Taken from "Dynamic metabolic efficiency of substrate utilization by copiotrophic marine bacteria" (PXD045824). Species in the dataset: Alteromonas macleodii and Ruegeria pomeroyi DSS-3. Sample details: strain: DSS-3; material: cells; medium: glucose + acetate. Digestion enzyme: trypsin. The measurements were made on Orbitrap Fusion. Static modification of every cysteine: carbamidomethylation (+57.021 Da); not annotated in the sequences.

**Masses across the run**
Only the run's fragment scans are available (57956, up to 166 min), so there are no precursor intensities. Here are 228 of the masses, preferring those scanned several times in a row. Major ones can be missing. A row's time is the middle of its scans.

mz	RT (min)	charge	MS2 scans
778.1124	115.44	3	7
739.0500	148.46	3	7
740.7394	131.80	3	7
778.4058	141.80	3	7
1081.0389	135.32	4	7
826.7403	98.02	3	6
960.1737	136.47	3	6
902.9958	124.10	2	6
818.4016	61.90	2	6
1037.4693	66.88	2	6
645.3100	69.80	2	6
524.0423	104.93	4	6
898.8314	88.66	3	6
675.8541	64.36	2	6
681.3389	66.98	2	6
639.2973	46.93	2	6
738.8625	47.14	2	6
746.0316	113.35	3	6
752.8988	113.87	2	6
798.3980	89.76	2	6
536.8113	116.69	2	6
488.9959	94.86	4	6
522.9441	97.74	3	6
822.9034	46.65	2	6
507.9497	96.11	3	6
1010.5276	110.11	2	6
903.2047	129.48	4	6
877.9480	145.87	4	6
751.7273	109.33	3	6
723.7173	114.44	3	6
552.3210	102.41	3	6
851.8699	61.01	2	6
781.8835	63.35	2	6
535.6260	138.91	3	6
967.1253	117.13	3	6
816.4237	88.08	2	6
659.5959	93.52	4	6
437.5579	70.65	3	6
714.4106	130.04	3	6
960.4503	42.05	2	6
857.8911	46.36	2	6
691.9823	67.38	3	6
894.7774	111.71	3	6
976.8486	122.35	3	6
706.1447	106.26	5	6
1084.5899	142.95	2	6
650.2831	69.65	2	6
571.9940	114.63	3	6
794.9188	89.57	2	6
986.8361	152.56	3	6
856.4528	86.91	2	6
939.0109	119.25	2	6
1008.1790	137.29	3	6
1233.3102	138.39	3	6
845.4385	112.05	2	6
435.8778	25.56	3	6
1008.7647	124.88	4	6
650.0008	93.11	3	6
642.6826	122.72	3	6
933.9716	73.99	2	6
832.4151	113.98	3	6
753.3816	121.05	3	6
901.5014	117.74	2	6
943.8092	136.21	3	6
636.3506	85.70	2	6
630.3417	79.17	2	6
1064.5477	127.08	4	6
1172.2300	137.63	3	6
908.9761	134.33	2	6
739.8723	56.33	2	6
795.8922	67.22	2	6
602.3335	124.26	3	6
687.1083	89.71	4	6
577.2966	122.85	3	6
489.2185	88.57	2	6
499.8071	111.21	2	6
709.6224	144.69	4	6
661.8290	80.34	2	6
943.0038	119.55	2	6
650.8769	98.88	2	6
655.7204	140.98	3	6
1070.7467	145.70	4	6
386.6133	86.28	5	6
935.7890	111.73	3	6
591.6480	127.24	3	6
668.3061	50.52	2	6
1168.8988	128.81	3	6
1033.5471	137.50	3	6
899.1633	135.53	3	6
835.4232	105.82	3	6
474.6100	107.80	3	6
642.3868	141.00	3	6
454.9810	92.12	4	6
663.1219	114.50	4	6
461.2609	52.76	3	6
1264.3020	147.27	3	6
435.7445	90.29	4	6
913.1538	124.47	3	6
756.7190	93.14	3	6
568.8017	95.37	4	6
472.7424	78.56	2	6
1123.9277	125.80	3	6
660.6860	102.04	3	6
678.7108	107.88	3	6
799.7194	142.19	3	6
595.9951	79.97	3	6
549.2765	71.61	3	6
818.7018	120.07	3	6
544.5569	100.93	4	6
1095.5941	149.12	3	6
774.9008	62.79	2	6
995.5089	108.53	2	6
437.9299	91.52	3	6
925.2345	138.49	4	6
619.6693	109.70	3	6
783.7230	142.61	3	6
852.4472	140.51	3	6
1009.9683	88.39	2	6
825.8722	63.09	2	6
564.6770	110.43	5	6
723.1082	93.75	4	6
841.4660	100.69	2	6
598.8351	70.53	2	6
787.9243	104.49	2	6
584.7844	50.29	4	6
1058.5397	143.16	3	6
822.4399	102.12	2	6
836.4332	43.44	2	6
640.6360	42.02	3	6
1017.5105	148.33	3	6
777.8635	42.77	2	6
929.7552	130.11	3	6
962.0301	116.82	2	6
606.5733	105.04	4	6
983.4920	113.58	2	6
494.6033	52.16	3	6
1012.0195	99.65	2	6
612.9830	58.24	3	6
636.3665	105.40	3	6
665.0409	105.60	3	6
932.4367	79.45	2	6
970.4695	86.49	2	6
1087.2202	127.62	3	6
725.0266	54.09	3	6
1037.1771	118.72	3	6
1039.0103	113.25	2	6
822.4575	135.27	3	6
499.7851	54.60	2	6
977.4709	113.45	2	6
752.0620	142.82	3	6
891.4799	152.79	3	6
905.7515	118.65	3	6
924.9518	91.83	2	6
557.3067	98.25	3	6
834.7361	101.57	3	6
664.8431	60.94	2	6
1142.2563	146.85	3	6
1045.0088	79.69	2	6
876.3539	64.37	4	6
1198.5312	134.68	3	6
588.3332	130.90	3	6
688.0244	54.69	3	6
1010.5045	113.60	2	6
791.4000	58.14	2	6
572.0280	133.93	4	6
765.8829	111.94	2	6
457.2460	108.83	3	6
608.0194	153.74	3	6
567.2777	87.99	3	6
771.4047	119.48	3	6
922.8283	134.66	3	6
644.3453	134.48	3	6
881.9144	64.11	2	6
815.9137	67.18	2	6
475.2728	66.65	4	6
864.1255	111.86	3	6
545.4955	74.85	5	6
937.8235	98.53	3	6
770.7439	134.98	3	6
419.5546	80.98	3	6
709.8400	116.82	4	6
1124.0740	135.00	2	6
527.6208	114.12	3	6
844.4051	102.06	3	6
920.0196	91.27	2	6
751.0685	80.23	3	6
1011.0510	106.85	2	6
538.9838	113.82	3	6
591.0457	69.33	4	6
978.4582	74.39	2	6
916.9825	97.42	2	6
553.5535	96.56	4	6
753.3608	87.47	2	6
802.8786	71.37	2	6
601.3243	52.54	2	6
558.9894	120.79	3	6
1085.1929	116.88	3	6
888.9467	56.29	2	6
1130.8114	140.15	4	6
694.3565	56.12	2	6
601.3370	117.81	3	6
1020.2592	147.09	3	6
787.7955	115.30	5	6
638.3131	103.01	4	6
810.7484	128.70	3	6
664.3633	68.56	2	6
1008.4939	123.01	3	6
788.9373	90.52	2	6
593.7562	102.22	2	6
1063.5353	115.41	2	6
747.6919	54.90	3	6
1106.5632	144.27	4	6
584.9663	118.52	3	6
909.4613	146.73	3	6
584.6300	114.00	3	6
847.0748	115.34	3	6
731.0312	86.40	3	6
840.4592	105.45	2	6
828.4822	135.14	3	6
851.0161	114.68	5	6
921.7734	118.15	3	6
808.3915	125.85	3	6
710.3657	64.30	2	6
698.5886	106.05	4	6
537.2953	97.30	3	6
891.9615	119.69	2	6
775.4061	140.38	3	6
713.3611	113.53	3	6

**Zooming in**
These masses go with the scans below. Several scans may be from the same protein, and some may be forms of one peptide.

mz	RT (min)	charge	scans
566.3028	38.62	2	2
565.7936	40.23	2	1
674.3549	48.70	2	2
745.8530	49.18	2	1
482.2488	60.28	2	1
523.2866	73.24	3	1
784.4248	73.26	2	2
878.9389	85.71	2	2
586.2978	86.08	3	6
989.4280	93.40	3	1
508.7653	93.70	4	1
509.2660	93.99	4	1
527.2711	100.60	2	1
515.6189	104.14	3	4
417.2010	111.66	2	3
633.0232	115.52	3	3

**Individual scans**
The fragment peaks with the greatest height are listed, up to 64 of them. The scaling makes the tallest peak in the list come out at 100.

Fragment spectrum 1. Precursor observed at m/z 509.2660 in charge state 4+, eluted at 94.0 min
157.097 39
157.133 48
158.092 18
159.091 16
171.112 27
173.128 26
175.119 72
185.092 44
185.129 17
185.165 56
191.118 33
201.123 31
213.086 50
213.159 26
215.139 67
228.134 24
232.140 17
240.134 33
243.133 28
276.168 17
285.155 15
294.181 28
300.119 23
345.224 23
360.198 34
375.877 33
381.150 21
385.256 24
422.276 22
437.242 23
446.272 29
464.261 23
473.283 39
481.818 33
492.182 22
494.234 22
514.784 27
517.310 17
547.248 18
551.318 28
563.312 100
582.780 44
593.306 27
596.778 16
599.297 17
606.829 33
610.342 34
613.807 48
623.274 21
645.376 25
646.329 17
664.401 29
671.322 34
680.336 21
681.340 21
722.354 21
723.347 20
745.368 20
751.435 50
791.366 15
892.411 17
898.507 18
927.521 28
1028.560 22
Best candidate: IEGDAHLVSPDFSLEKFK selected as M+2
Est. probability: 90%
Other contenders: -
Protein: Ribonuclease E (rne, Q5LS75)
Peaks accounted for: [(215.14, "a2"), (243.13, "b2"), (276.17, "y4^2"), (294.18, "y2"), (422.28, "y3"), (551.32, "y4"), (623.27, "b6"), (664.40, "y5"), (751.44, "y6"), (898.51, "y7")]

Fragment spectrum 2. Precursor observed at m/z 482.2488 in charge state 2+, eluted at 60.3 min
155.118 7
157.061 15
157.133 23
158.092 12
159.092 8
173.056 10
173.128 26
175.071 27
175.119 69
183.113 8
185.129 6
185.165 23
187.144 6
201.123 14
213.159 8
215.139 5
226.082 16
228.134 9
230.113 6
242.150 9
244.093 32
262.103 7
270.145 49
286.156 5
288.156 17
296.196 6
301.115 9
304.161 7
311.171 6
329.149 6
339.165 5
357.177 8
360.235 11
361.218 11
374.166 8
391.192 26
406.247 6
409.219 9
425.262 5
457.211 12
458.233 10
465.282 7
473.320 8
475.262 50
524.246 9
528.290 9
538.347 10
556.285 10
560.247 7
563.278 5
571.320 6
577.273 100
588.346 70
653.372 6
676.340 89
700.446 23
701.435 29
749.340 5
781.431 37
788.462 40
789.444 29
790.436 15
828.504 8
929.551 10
Best candidate: SSIVWSER
Est. probability: 99%
Other contenders: -
Protein: Ubiquinone biosynthesis hydroxylase, UbiH/UbiF/VisC/COQ6 family (SPO3419, Q5LMZ3)
Peaks accounted for: [(157.06, "b2-H2O"), (158.09, "y1-NH3"), (159.09, "W immonium"), (175.07, "b2"), (175.12, "y1"), (270.15, "b3-H2O"), (288.16, "b3"), (304.16, "y2"), (374.17, "y3-NH3"), (391.19, "y3"), (560.25, "y4-NH3"), (577.27, "y4"), (676.34, "y5")]

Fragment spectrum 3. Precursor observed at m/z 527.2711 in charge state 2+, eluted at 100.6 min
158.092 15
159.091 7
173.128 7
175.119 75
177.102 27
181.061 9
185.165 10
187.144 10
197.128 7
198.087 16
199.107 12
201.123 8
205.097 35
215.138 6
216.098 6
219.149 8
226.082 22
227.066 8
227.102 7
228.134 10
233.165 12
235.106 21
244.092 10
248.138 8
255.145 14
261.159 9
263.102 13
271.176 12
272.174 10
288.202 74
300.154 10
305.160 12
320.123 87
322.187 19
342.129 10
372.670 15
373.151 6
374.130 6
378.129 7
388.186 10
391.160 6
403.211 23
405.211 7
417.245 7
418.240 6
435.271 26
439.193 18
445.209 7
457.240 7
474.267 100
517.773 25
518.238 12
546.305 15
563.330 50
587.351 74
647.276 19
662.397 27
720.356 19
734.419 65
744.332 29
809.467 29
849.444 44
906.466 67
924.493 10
Best candidate: FGDFLGEIR
Est. probability: 99%
Other contenders: -
Protein: Ubiquinone biosynthesis hydroxylase, UbiH/UbiF/VisC/COQ6 family (SPO3419, Q5LMZ3)
Peaks accounted for: [(158.09, "y1-NH3"), (175.12, "y1"), (177.10, "a2"), (205.10, "b2"), (233.17, "internal FL-CO"), (235.11, "internal DF-CO"), (261.16, "internal FL"), (263.10, "internal DF"), (271.18, "y2-NH3"), (288.20, "y2"), (300.15, "internal LGE"), (320.12, "b3"), (417.25, "y3"), (457.24, "y4-NH3"), (474.27, "y4"), (587.35, "y5"), (734.42, "y6"), (849.44, "y7"), (906.47, "y8")]
Another precursor seems to contribute: QDFVQLFR/2 at m/z 526.78, with b2 244.09, y2 322.19, b3 391.16, y3 435.27, y4 563.33, y5 662.40, y6 809.47, y7 924.49

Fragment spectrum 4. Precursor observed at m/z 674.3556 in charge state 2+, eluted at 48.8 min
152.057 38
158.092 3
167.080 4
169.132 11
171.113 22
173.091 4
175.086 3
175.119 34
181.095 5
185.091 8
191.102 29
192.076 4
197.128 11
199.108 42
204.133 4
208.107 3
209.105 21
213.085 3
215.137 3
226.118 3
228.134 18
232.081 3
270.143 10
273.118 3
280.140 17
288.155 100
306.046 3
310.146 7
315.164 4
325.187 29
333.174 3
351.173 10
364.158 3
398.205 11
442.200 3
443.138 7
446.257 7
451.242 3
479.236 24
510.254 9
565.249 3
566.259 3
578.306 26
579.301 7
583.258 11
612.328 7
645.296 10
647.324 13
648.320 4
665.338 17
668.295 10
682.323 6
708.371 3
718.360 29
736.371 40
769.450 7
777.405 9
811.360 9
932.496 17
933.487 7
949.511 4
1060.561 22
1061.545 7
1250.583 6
Best candidate: AHAAQVSAPVQPTA
Est. probability: 99%
Other contenders: -
Protein: Uncharacterized protein (SPO3547, Q5LML6)
Peaks accounted for: [(169.13, "internal PV-CO"), (171.11, "internal PT-CO"), (173.09, "y2-H2O"), (191.10, "y2"), (197.13, "internal PV"), (199.11, "internal PT"), (209.11, "b2"), (226.12, "internal QP"), (228.13, "internal QV"), (270.14, "y3-H2O"), (280.14, "b3"), (288.16, "y3"), (315.16, "internal QVS"), (325.19, "internal PVQ"), (333.17, "b7^2"), (351.17, "b4"), (398.21, "y4-H2O"), (451.24, "a5"), (479.24, "b5"), (578.31, "b6"), (579.30, "b12^2"), (612.33, "y6"), (647.32, "b7-H2O"), (648.32, "b7-NH3"), (665.34, "b7"), (718.36, "b8-H2O"), (736.37, "b8"), (932.50, "b10"), (1060.56, "b11")]

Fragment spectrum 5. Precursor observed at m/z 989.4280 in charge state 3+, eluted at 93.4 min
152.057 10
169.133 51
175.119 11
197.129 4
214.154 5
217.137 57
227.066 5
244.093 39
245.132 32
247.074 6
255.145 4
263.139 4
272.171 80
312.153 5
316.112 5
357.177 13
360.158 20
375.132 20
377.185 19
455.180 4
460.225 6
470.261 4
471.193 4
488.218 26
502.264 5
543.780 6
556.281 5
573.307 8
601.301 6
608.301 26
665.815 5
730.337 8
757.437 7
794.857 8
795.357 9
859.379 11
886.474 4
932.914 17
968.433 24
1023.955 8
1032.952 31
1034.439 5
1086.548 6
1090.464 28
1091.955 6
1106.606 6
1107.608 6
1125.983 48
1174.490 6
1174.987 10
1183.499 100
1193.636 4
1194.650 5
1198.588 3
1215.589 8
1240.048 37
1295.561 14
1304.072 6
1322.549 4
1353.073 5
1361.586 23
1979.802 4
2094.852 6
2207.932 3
Best candidate: LMDQIDADEAFEEEDEAEEVRTEPR
Est. probability: 99%
Other contenders: -
Protein: Ribonuclease E (rne, Q5LS75)
Peaks accounted for: [(175.12, "y1"), (217.14, "a2"), (244.09, "internal DQ"), (245.13, "b2"), (247.07, "internal MD"), (255.15, "y2-NH3"), (272.17, "y2"), (316.11, "internal ADE"), (357.18, "internal DQI"), (360.16, "b3"), (375.13, "internal MDQ"), (460.23, "a4"), (471.19, "b4-NH3"), (488.22, "b4"), (502.26, "y4"), (543.78, "y9^2"), (573.31, "a5"), (601.30, "b5"), (608.30, "y10^2"), (665.82, "y11^2"), (730.34, "y12^2"), (757.44, "y6"), (794.86, "y13^2"), (795.36, "y13^2 13C"), (859.38, "y14^2"), (886.47, "y7"), (932.91, "y15^2"), (968.43, "y16^2"), (1023.96, "y17-H2O^2"), (1032.95, "y17^2"), (1086.55, "y9"), (1090.46, "y18^2"), (1125.98, "y19^2"), (1174.49, "y20-H2O^2"), (1174.99, "y20-NH3^2"), (1183.50, "y20^2"), (1215.59, "y10"), (1240.05, "y21^2"), (1295.56, "y22-NH3^2"), (1304.07, "y22^2"), (1353.07, "y23-NH3^2"), (1361.59, "y23^2")]

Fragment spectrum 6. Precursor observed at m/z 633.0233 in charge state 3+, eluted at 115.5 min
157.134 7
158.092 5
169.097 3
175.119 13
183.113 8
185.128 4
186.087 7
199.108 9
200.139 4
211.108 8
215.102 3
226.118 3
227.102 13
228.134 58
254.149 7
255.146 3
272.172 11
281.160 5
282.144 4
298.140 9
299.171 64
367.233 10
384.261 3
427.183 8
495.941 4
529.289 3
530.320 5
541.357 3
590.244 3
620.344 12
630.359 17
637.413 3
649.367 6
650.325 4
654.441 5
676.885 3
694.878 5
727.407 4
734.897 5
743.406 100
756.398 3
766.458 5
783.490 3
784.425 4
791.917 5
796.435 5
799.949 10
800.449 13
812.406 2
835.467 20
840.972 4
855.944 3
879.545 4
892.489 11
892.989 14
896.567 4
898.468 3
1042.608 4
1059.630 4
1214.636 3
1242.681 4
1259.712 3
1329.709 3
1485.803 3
Best candidate: INALPEAEYLEILRPR
Est. probability: 99%
Other contenders: -
Protein: Ubiquinone biosynthesis hydroxylase, UbiH/UbiF/VisC/COQ6 family (SPO3419, Q5LMZ3)
Peaks accounted for: [(157.13, "internal AL-CO"), (158.09, "y1-NH3"), (175.12, "y1"), (185.13, "internal AL"), (186.09, "internal NA"), (199.11, "internal PE-CO"), (200.14, "a2"), (211.11, "b2-NH3"), (227.10, "internal PE"), (228.13, "b2"), (255.15, "y2-NH3"), (272.17, "y2"), (281.16, "b3-H2O"), (282.14, "b3-NH3"), (298.14, "internal PEA"), (299.17, "b3"), (427.18, "internal PEAE"), (530.32, "y8^2"), (541.36, "y4"), (590.24, "internal PEAEY"), (620.34, "b6-H2O"), (630.36, "y10^2"), (637.41, "y5-NH3"), (654.44, "y5"), (694.88, "y11^2"), (734.90, "y12-NH3^2"), (743.41, "y12^2"), (766.46, "y6-NH3"), (783.49, "y6"), (799.95, "y13^2"), (800.45, "y13^2 13C"), (835.47, "y14^2"), (879.55, "y7-NH3"), (892.49, "y15^2"), (892.99, "y15^2 13C"), (896.57, "y7"), (1042.61, "y8-NH3"), (1059.63, "y8"), (1242.68, "y10-NH3"), (1259.71, "y10"), (1485.80, "y12")]

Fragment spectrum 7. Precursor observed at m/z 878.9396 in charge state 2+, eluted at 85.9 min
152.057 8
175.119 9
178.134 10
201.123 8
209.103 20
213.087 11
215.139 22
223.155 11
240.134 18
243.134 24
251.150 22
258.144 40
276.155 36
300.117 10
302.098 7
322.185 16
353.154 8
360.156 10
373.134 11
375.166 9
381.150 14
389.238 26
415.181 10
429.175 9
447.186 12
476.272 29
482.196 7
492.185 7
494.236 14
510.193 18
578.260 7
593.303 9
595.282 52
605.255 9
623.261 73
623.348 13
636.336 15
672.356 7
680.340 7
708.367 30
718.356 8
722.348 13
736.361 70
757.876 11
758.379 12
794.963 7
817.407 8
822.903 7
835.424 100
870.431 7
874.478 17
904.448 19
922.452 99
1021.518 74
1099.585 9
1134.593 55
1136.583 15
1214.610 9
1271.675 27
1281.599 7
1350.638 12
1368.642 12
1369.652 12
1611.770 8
Best candidate: IEGDAHLVSPDFSLEK
Est. probability: 99%
Other contenders: -
Protein: Ribonuclease E (rne, Q5LS75)
Peaks accounted for: [(201.12, "internal SL"), (209.10, "internal AH"), (213.09, "internal PD"), (215.14, "a2"), (223.16, "internal HL-CO"), (243.13, "b2"), (251.15, "internal HL"), (258.14, "y2-H2O"), (276.16, "y2"), (300.12, "internal SPD"), (302.10, "internal EGD"), (322.19, "internal AHL"), (360.16, "internal PDF"), (373.13, "internal EGDA"), (381.15, "internal GDAH"), (389.24, "y3"), (415.18, "b4"), (447.19, "internal SPDF"), (476.27, "y4"), (636.34, "y11^2"), (708.37, "a7"), (718.36, "b7-H2O"), (736.36, "b7"), (757.88, "y14^2"), (758.38, "y14^2 13C"), (835.42, "b8"), (870.43, "parent-NH3^2"), (904.45, "b9-H2O"), (922.45, "b9"), (1021.52, "y9"), (1134.59, "y10"), (1271.68, "y11"), (1281.60, "b12"), (1350.64, "b13-H2O"), (1368.64, "b13"), (1369.65, "b13 13C")]

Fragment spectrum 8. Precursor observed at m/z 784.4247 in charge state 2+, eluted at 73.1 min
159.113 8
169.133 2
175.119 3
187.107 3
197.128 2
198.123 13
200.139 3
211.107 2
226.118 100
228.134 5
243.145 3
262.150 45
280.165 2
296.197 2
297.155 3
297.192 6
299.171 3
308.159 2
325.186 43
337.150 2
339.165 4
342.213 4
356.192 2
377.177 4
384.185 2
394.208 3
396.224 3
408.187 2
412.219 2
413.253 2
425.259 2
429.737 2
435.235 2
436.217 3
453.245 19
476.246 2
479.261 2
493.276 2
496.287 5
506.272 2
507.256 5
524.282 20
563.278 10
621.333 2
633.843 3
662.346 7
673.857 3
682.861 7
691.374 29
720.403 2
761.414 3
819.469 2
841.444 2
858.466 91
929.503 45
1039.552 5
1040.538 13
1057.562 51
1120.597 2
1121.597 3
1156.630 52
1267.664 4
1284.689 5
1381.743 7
Best candidate: SVPQVQAPVVSVDSR
Est. probability: 99%
Other contenders: -
Protein: Ribonuclease E (rne, Q5LS75)
Peaks accounted for: [(159.11, "a2"), (169.13, "internal VP-CO"), (175.12, "y1"), (187.11, "b2"), (197.13, "internal VP"), (198.12, "internal PQ-CO"), (200.14, "internal QV-CO"), (226.12, "internal PQ"), (228.13, "internal QV"), (262.15, "y2"), (296.20, "internal PVV"), (297.16, "internal QAP"), (299.17, "internal VQA"), (325.19, "internal VPQ"), (356.19, "internal QVQ"), (377.18, "y3"), (394.21, "b4-H2O"), (396.22, "internal VQAP"), (412.22, "b4"), (429.74, "y8^2"), (453.25, "internal PQVQ"), (476.25, "y4"), (493.28, "b5-H2O"), (524.28, "internal PQVQA"), (563.28, "y5"), (621.33, "b6-H2O"), (633.84, "y12-H2O^2"), (662.35, "y6"), (682.86, "y13-NH3^2"), (691.37, "y13^2"), (761.41, "y7"), (841.44, "y8-NH3"), (858.47, "y8"), (929.50, "y9"), (1039.55, "y10-H2O"), (1040.54, "y10-NH3"), (1057.56, "y10"), (1156.63, "y11"), (1267.66, "y12-NH3"), (1284.69, "y12"), (1381.74, "y13")]

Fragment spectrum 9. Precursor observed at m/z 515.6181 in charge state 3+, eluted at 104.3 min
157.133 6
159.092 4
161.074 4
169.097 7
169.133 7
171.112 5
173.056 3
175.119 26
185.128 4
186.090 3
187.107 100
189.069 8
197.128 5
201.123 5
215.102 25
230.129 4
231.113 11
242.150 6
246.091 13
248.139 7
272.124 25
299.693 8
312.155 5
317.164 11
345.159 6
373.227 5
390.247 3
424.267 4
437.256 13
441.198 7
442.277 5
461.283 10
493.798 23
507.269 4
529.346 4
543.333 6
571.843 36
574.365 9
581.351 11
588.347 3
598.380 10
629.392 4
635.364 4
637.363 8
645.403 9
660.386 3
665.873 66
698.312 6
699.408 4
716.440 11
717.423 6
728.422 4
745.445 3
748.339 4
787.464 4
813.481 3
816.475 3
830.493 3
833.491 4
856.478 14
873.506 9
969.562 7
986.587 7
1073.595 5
Best candidate: DVGMGVIGAFPGLRR
Est. probability: 99%
Other contenders: -
Protein: Ubiquinone biosynthesis hydroxylase, UbiH/UbiF/VisC/COQ6 family (SPO3419, Q5LMZ3)
Peaks accounted for: [(161.07, "internal GM-CO"), (171.11, "internal IG"), (175.12, "y1"), (187.11, "a2"), (189.07, "internal GM"), (215.10, "b2"), (242.15, "internal IGA"), (246.09, "internal GMG"), (272.12, "b3"), (299.69, "y5^2"), (345.16, "internal VGMG"), (373.23, "y6^2"), (424.27, "internal PGLR"), (437.26, "y8^2"), (493.80, "y9^2"), (543.33, "y10^2"), (571.84, "y11^2"), (581.35, "y5-NH3"), (598.38, "y5"), (637.36, "y12^2"), (665.87, "y13^2"), (728.42, "y6-NH3"), (745.45, "y6"), (856.48, "y8-NH3"), (873.51, "y8"), (969.56, "y9-NH3"), (986.59, "y9")]
Another precursor seems to contribute: QFPVDEIAALASRK/3 at m/z 515.62, with y3 390.25, y4 461.28, y5 574.37, y6 645.40, y7 716.44, y10 1073.60

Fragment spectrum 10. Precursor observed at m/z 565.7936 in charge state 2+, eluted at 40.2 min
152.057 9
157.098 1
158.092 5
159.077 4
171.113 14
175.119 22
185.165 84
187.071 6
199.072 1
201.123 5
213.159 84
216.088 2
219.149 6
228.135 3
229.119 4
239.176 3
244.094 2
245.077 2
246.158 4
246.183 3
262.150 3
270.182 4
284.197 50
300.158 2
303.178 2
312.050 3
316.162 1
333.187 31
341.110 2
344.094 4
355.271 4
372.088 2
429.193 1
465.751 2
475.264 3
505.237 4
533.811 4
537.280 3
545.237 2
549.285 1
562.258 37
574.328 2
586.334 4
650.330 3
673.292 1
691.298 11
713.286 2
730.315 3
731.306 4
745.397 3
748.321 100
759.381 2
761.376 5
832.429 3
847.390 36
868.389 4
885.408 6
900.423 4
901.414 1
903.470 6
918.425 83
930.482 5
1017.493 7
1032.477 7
Best candidate: IVAVGEGGDASR
Est. probability: 99%
Other contenders: -
Protein: Alcohol dehydrogenase, zinc-containing (SPO1593, Q5LT21)
Peaks accounted for: [(157.10, "internal VG"), (158.09, "y1-NH3"), (159.08, "internal AS"), (171.11, "internal VA"), (175.12, "y1"), (185.17, "a2"), (187.07, "internal GE"), (213.16, "b2"), (228.14, "internal AVG"), (244.09, "internal GEG"), (262.15, "y2"), (270.18, "internal VAV"), (284.20, "b3"), (316.16, "y3-NH3"), (333.19, "y3"), (505.24, "y5"), (562.26, "y6"), (673.29, "y7-H2O"), (691.30, "y7"), (730.32, "y8-H2O"), (748.32, "y8"), (847.39, "y9"), (900.42, "y10-H2O"), (918.43, "y10"), (1017.49, "y11")]

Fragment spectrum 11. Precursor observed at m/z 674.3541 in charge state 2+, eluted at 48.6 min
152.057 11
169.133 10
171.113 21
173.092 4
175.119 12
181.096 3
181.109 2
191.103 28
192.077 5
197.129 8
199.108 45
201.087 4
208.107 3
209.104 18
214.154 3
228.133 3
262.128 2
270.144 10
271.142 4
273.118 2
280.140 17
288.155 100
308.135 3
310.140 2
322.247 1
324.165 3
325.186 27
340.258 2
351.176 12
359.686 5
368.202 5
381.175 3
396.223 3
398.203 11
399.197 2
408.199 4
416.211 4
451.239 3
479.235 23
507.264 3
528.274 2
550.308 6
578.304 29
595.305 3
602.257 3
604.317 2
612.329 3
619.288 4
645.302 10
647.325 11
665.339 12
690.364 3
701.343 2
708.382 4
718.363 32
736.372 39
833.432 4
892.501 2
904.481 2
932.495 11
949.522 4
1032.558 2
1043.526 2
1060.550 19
The same precursor as scan 4 and at about the same time. Recurring here: scan 4's b6, b7, b8, b10, b11, y2, y3 and y6.
Best candidate: AHAAQVSAPVQPTA
Est. probability: 99%
Other contenders: -
Protein: Uncharacterized protein (SPO3547, Q5LML6)
Peaks accounted for: [(169.13, "internal PV-CO"), (171.11, "internal PT-CO"), (173.09, "y2-H2O"), (181.10, "internal PT-H2O"), (181.11, "a2"), (191.10, "y2"), (197.13, "internal PV"), (199.11, "internal PT"), (209.10, "b2"), (228.13, "internal QV"), (262.13, "b3-H2O"), (270.14, "y3-H2O"), (271.14, "internal AAQ"), (280.14, "b3"), (288.16, "y3"), (324.17, "b7-H2O^2"), (325.19, "internal PVQ"), (351.18, "b4"), (359.69, "b8-H2O^2"), (396.22, "internal APVQ"), (398.20, "y4-H2O"), (408.20, "internal HAAQ"), (416.21, "y4"), (451.24, "a5"), (479.24, "b5"), (550.31, "a6"), (578.30, "b6"), (595.31, "y6-NH3"), (612.33, "y6"), (647.33, "b7-H2O"), (665.34, "b7"), (708.38, "a8"), (718.36, "b8-H2O"), (736.37, "b8"), (833.43, "b9"), (932.50, "b10"), (1032.56, "a11"), (1043.53, "b11-NH3"), (1060.55, "b11")]

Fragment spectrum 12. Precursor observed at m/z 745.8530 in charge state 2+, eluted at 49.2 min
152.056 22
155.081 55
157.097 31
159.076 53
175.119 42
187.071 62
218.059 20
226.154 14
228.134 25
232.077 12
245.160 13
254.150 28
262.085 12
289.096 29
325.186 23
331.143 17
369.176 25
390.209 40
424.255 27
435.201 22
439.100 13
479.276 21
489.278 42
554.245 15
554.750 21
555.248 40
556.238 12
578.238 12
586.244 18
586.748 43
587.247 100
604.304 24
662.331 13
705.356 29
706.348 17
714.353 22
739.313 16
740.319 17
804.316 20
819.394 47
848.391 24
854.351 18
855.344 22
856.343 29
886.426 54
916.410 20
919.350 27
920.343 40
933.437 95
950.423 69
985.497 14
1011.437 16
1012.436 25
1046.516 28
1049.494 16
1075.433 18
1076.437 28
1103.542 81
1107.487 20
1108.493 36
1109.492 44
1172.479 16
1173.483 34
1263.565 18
Best candidate: VGACGLNNTDVNTR
Est. probability: 99%
Other contenders: -
Protein: Alcohol dehydrogenase, zinc-containing (SPO1593, Q5LT21)
Peaks accounted for: [(157.10, "b2"), (175.12, "y1"), (228.13, "b3"), (289.10, "internal GAC"), (331.14, "internal CGL"), (390.21, "y3"), (489.28, "y4"), (604.30, "y5"), (705.36, "y6"), (819.39, "y7"), (916.41, "y8-NH3"), (933.44, "y8"), (1046.52, "y9"), (1103.54, "y10"), (1263.57, "y11")]

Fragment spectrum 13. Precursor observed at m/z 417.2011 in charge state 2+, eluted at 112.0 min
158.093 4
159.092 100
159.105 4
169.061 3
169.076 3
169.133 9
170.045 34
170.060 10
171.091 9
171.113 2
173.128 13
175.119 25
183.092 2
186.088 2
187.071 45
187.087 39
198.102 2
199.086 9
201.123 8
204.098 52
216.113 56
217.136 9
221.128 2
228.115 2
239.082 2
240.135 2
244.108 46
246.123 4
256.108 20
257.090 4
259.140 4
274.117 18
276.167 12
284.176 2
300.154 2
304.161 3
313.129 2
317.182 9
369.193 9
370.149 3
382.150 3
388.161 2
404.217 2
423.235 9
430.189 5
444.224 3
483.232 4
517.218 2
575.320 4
Best candidate: GWWSLGQ
Est. probability: 95%
Other contenders: -
Protein: Ribonuclease E (rne, Q5LS75)
Peaks accounted for: [(159.09, "W immonium"), (171.11, "internal LG"), (173.13, "internal SL-CO"), (186.09, "y2-H2O"), (187.07, "y2-NH3"), (201.12, "internal SL"), (204.10, "y2"), (216.11, "a2"), (244.11, "b2"), (246.12, "internal WS-CO"), (256.11, "internal WS-H2O"), (274.12, "internal WS"), (300.15, "y3-NH3"), (317.18, "y3"), (404.22, "y4"), (430.19, "b3"), (444.22, "internal WSLG"), (517.22, "b4")]

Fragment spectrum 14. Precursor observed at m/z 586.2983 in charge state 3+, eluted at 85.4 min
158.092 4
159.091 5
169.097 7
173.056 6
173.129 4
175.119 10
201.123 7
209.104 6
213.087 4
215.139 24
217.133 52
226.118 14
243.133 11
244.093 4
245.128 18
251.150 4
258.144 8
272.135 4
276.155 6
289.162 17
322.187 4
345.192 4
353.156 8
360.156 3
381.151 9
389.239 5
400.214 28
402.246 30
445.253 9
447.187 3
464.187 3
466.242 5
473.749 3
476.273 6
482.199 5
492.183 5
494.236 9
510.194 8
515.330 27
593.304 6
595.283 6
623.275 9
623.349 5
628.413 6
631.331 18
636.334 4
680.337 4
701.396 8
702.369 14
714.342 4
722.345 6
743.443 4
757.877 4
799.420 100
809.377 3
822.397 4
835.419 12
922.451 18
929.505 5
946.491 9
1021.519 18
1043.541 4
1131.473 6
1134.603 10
Same neutral mass as scan 7, at another charge and at about the same time. The peaks in common include scan 7's b2, y2, y3, y4, y9, y10, y11^2 and y14^2.
Best candidate: IEGDAHLVSPDFSLEK
Est. probability: 99%
Other contenders: -
Protein: Ribonuclease E (rne, Q5LS75)
Peaks accounted for: [(215.14, "a2"), (243.13, "b2"), (244.09, "internal GDA"), (258.14, "y2-H2O"), (276.16, "y2"), (322.19, "internal AHL"), (360.16, "internal PDF"), (381.15, "internal GDAH"), (389.24, "y3"), (447.19, "internal SPDF"), (476.27, "y4"), (595.28, "a6"), (623.28, "b6"), (636.33, "y11^2"), (757.88, "y14^2"), (822.40, "y15^2"), (1021.52, "y9"), (1134.60, "y10")]
Another precursor seems to contribute: GKDMLDGGAGNDLLIGGR/3 at m/z 586.97, with y1 175.12, y3 289.16, y4 402.25, y5 515.33, y6 628.41, y7 743.44, b12 1131.47

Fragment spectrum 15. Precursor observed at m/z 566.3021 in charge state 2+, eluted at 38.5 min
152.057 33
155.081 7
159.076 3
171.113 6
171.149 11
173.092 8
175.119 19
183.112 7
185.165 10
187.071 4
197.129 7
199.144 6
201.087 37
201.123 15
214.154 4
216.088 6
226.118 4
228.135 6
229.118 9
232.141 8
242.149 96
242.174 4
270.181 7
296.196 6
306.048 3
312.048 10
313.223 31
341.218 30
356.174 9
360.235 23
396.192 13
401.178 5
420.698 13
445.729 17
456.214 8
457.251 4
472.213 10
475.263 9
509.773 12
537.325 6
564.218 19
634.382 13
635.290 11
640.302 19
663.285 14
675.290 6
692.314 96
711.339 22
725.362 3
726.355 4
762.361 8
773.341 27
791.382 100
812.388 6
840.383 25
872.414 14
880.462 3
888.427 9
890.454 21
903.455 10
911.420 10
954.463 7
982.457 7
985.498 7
Best candidate: AGLVVGCDGRK
Est. probability: 99%
Other contenders: -
Protein: Ubiquinone biosynthesis hydroxylase, UbiH/UbiF/VisC/COQ6 family (SPO3419, Q5LMZ3)
Peaks accounted for: [(171.11, "internal GL"), (171.15, "internal VV-CO"), (199.14, "internal VV"), (214.15, "a3"), (242.15, "b3"), (270.18, "internal GLV"), (313.22, "a4"), (341.22, "b4"), (360.24, "y3"), (396.19, "y7^2"), (445.73, "y8^2"), (457.25, "y4-H2O"), (475.26, "y4"), (635.29, "y5"), (675.29, "y6-NH3"), (692.31, "y6"), (791.38, "y7"), (890.45, "y8")]

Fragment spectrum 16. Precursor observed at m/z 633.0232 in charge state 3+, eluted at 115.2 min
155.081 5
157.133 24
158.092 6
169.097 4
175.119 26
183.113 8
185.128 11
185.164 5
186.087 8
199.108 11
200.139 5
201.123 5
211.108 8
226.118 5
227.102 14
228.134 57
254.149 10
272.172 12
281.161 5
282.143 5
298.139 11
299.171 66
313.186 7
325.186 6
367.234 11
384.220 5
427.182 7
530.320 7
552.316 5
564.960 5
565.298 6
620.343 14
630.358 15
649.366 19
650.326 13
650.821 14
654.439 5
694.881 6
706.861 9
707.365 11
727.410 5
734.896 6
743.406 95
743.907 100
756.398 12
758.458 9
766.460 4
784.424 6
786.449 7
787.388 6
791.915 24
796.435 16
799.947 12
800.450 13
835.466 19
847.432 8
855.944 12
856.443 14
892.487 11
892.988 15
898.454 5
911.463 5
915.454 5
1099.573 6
Same precursor as scan 6 and at about the same time. Recurring here: that scan's y5, y8^2, y10^2, y11^2, y12^2, y13^2, y14^2 and y15^2.
Best candidate: INALPEAEYLEILRPR
Est. probability: 99%
Other contenders: -
Protein: Ubiquinone biosynthesis hydroxylase, UbiH/UbiF/VisC/COQ6 family (SPO3419, Q5LMZ3)
Peaks accounted for: [(157.13, "internal AL-CO"), (158.09, "y1-NH3"), (175.12, "y1"), (185.13, "internal AL"), (186.09, "internal NA"), (199.11, "internal PE-CO"), (200.14, "a2"), (211.11, "b2-NH3"), (227.10, "internal PE"), (228.13, "b2"), (272.17, "y2"), (281.16, "b3-H2O"), (282.14, "b3-NH3"), (298.14, "internal PEA"), (299.17, "b3"), (427.18, "internal PEAE"), (530.32, "y8^2"), (620.34, "b6-H2O"), (630.36, "y10^2"), (654.44, "y5"), (694.88, "y11^2"), (734.90, "y12-NH3^2"), (743.41, "y12^2"), (743.91, "y12^2 13C"), (766.46, "y6-NH3"), (799.95, "y13^2"), (800.45, "y13^2 13C"), (835.47, "y14^2"), (892.49, "y15^2"), (892.99, "y15^2 13C")]

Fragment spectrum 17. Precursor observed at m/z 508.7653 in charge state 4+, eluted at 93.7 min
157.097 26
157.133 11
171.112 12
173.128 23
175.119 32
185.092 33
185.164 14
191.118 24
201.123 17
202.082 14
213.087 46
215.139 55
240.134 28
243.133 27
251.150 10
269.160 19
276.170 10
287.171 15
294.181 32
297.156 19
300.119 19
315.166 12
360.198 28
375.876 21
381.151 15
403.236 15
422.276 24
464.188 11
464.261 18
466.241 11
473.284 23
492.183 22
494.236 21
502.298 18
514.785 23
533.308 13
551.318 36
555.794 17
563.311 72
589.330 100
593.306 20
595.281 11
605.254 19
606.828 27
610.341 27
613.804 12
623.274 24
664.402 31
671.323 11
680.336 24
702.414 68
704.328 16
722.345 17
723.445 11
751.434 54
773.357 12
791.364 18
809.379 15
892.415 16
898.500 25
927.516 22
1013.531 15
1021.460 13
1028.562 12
Compared with scan 14, the neutral mass is about 275.16 Da heavier. The peaks in common include that scan's b2 and b6. Moved by the same mass: scan 14's y2 to 551.32 (y4 here), y3 to 664.40 (y5 here), y4 to 751.43 (y6 here).
Best candidate: IEGDAHLVSPDFSLEKFK
Est. probability: 99%
Other contenders: -
Protein: Ribonuclease E (rne, Q5LS75)
Peaks accounted for: [(215.14, "a2"), (243.13, "b2"), (251.15, "y6^3"), (276.17, "y2-H2O"), (294.18, "y2"), (300.12, "internal SPD"), (381.15, "internal GDAH"), (422.28, "y3"), (533.31, "y4-H2O"), (551.32, "y4"), (555.79, "y9^2"), (595.28, "a6"), (623.27, "b6"), (664.40, "y5"), (751.43, "y6"), (898.50, "y7"), (1013.53, "y8")]

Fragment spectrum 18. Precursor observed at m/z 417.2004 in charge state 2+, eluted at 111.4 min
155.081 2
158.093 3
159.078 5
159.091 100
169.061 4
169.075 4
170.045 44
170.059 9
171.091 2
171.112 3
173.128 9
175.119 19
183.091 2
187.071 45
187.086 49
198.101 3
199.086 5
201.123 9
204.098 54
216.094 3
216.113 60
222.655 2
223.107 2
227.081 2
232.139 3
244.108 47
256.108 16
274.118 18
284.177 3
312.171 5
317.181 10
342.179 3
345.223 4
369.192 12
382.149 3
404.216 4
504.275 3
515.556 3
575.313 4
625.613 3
Same precursor as scan 13. Recurring here: scan 13's b2, y2, y3 and y4.
Best candidate: GWWSLGQ
Est. probability: 95%
Other contenders: -
Protein: Ribonuclease E (rne, Q5LS75)
Peaks accounted for: [(159.09, "W immonium"), (171.11, "internal LG"), (173.13, "internal SL-CO"), (187.07, "y2-NH3"), (201.12, "internal SL"), (204.10, "y2"), (216.11, "a2"), (244.11, "b2"), (256.11, "internal WS-H2O"), (274.12, "internal WS"), (317.18, "y3"), (404.22, "y4")]

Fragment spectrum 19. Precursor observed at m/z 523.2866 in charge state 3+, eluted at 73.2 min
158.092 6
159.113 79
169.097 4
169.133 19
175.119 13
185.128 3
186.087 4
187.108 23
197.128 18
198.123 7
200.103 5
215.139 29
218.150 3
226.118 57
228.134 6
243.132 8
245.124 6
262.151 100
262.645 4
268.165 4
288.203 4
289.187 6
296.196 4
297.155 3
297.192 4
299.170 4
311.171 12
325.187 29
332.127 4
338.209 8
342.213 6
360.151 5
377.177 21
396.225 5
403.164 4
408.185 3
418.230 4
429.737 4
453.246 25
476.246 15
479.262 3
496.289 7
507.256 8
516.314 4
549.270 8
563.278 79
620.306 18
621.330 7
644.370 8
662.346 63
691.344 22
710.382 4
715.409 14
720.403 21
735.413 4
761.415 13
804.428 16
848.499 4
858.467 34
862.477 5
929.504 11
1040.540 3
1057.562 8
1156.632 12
The same neutral mass as scan 8, in a different charge state and at about the same time. The peaks in common include scan 8's y5, y6, y7, y8, y8^2, y9, y10 and y11.
Best candidate: SVPQVQAPVVSVDSR
Est. probability: 99%
Other contenders: -
Protein: Ribonuclease E (rne, Q5LS75)
Peaks accounted for: [(158.09, "y1-NH3"), (159.11, "a2"), (169.10, "b2-H2O"), (169.13, "internal VP-CO"), (175.12, "y1"), (187.11, "b2"), (197.13, "internal VP"), (198.12, "internal PQ-CO"), (200.10, "internal QA"), (226.12, "internal PQ"), (228.13, "internal QV"), (245.12, "y2-NH3"), (262.15, "y2"), (268.17, "internal APV"), (296.20, "internal PVV"), (297.16, "internal QAP"), (299.17, "internal VQA"), (325.19, "internal VPQ"), (360.15, "y3-NH3"), (377.18, "y3"), (396.23, "internal VQAP"), (429.74, "y8^2"), (453.25, "internal PQVQ"), (476.25, "y4"), (563.28, "y5"), (621.33, "b6-H2O"), (662.35, "y6"), (710.38, "b7"), (761.42, "y7"), (858.47, "y8"), (929.50, "y9"), (1040.54, "y10-NH3"), (1057.56, "y10"), (1156.63, "y11")]
Another precursor seems to contribute: EILAAMEAAK/2 at m/z 523.78, with y2 218.15, b2 243.13, y3 289.19, y4 418.23, y5 549.27, y6 620.31, y7 691.34, y8 804.43

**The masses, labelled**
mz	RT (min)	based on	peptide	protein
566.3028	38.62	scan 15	AGLVVGCDGRK	Ubiquinone biosynthesis hydroxylase, UbiH/UbiF/VisC/COQ6 family (Q5LMZ3)
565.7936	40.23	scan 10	IVAVGEGGDASR	Alcohol dehydrogenase, zinc-containing (Q5LT21)
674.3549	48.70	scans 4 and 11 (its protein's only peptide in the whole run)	AHAAQVSAPVQPTA	Uncharacterized protein (Q5LML6) (rests on one peptide)
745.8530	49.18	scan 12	VGACGLNNTDVNTR	Alcohol dehydrogenase, zinc-containing (Q5LT21)
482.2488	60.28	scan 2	SSIVWSER	Ubiquinone biosynthesis hydroxylase, UbiH/UbiF/VisC/COQ6 family (Q5LMZ3)
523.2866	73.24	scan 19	SVPQVQAPVVSVDSR	rne
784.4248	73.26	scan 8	SVPQVQAPVVSVDSR	rne
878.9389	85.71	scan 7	IEGDAHLVSPDFSLEK	rne
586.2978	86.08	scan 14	IEGDAHLVSPDFSLEK	rne
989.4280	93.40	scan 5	LMDQIDADEAFEEEDEAEEVRTEPR	rne
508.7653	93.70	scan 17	IEGDAHLVSPDFSLEKFK	rne
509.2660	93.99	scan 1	IEGDAHLVSPDFSLEKFK selected as M+2	rne
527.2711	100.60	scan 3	FGDFLGEIR	Ubiquinone biosynthesis hydroxylase, UbiH/UbiF/VisC/COQ6 family (Q5LMZ3)
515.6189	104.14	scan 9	DVGMGVIGAFPGLRR	Ubiquinone biosynthesis hydroxylase, UbiH/UbiF/VisC/COQ6 family (Q5LMZ3)
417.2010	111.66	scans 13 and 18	GWWSLGQ	rne
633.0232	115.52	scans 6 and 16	INALPEAEYLEILRPR	Ubiquinone biosynthesis hydroxylase, UbiH/UbiF/VisC/COQ6 family (Q5LMZ3)

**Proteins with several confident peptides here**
- Scans 1, 5, 7, 8, 13, 14, 17, 18 and 19: 5 peptides of Ribonuclease E (rne, Q5LS75). These scans cover residues 665-682, 687-726 and 987-993 of its 993 residues.
- Scans 2, 3, 6, 9, 15 and 16: 5 peptides of Ubiquinone biosynthesis hydroxylase, UbiH/UbiF/VisC/COQ6 family (SPO3419, Q5LMZ3). These scans cover residues 173-183, 238-245, 252-276 and 384-398 of its 420 residues.
- Scans 10 and 12: 2 peptides of Alcohol dehydrogenase, zinc-containing (SPO1593, Q5LT21). These scans cover residues 35-48 and 94-105 of its 354 residues.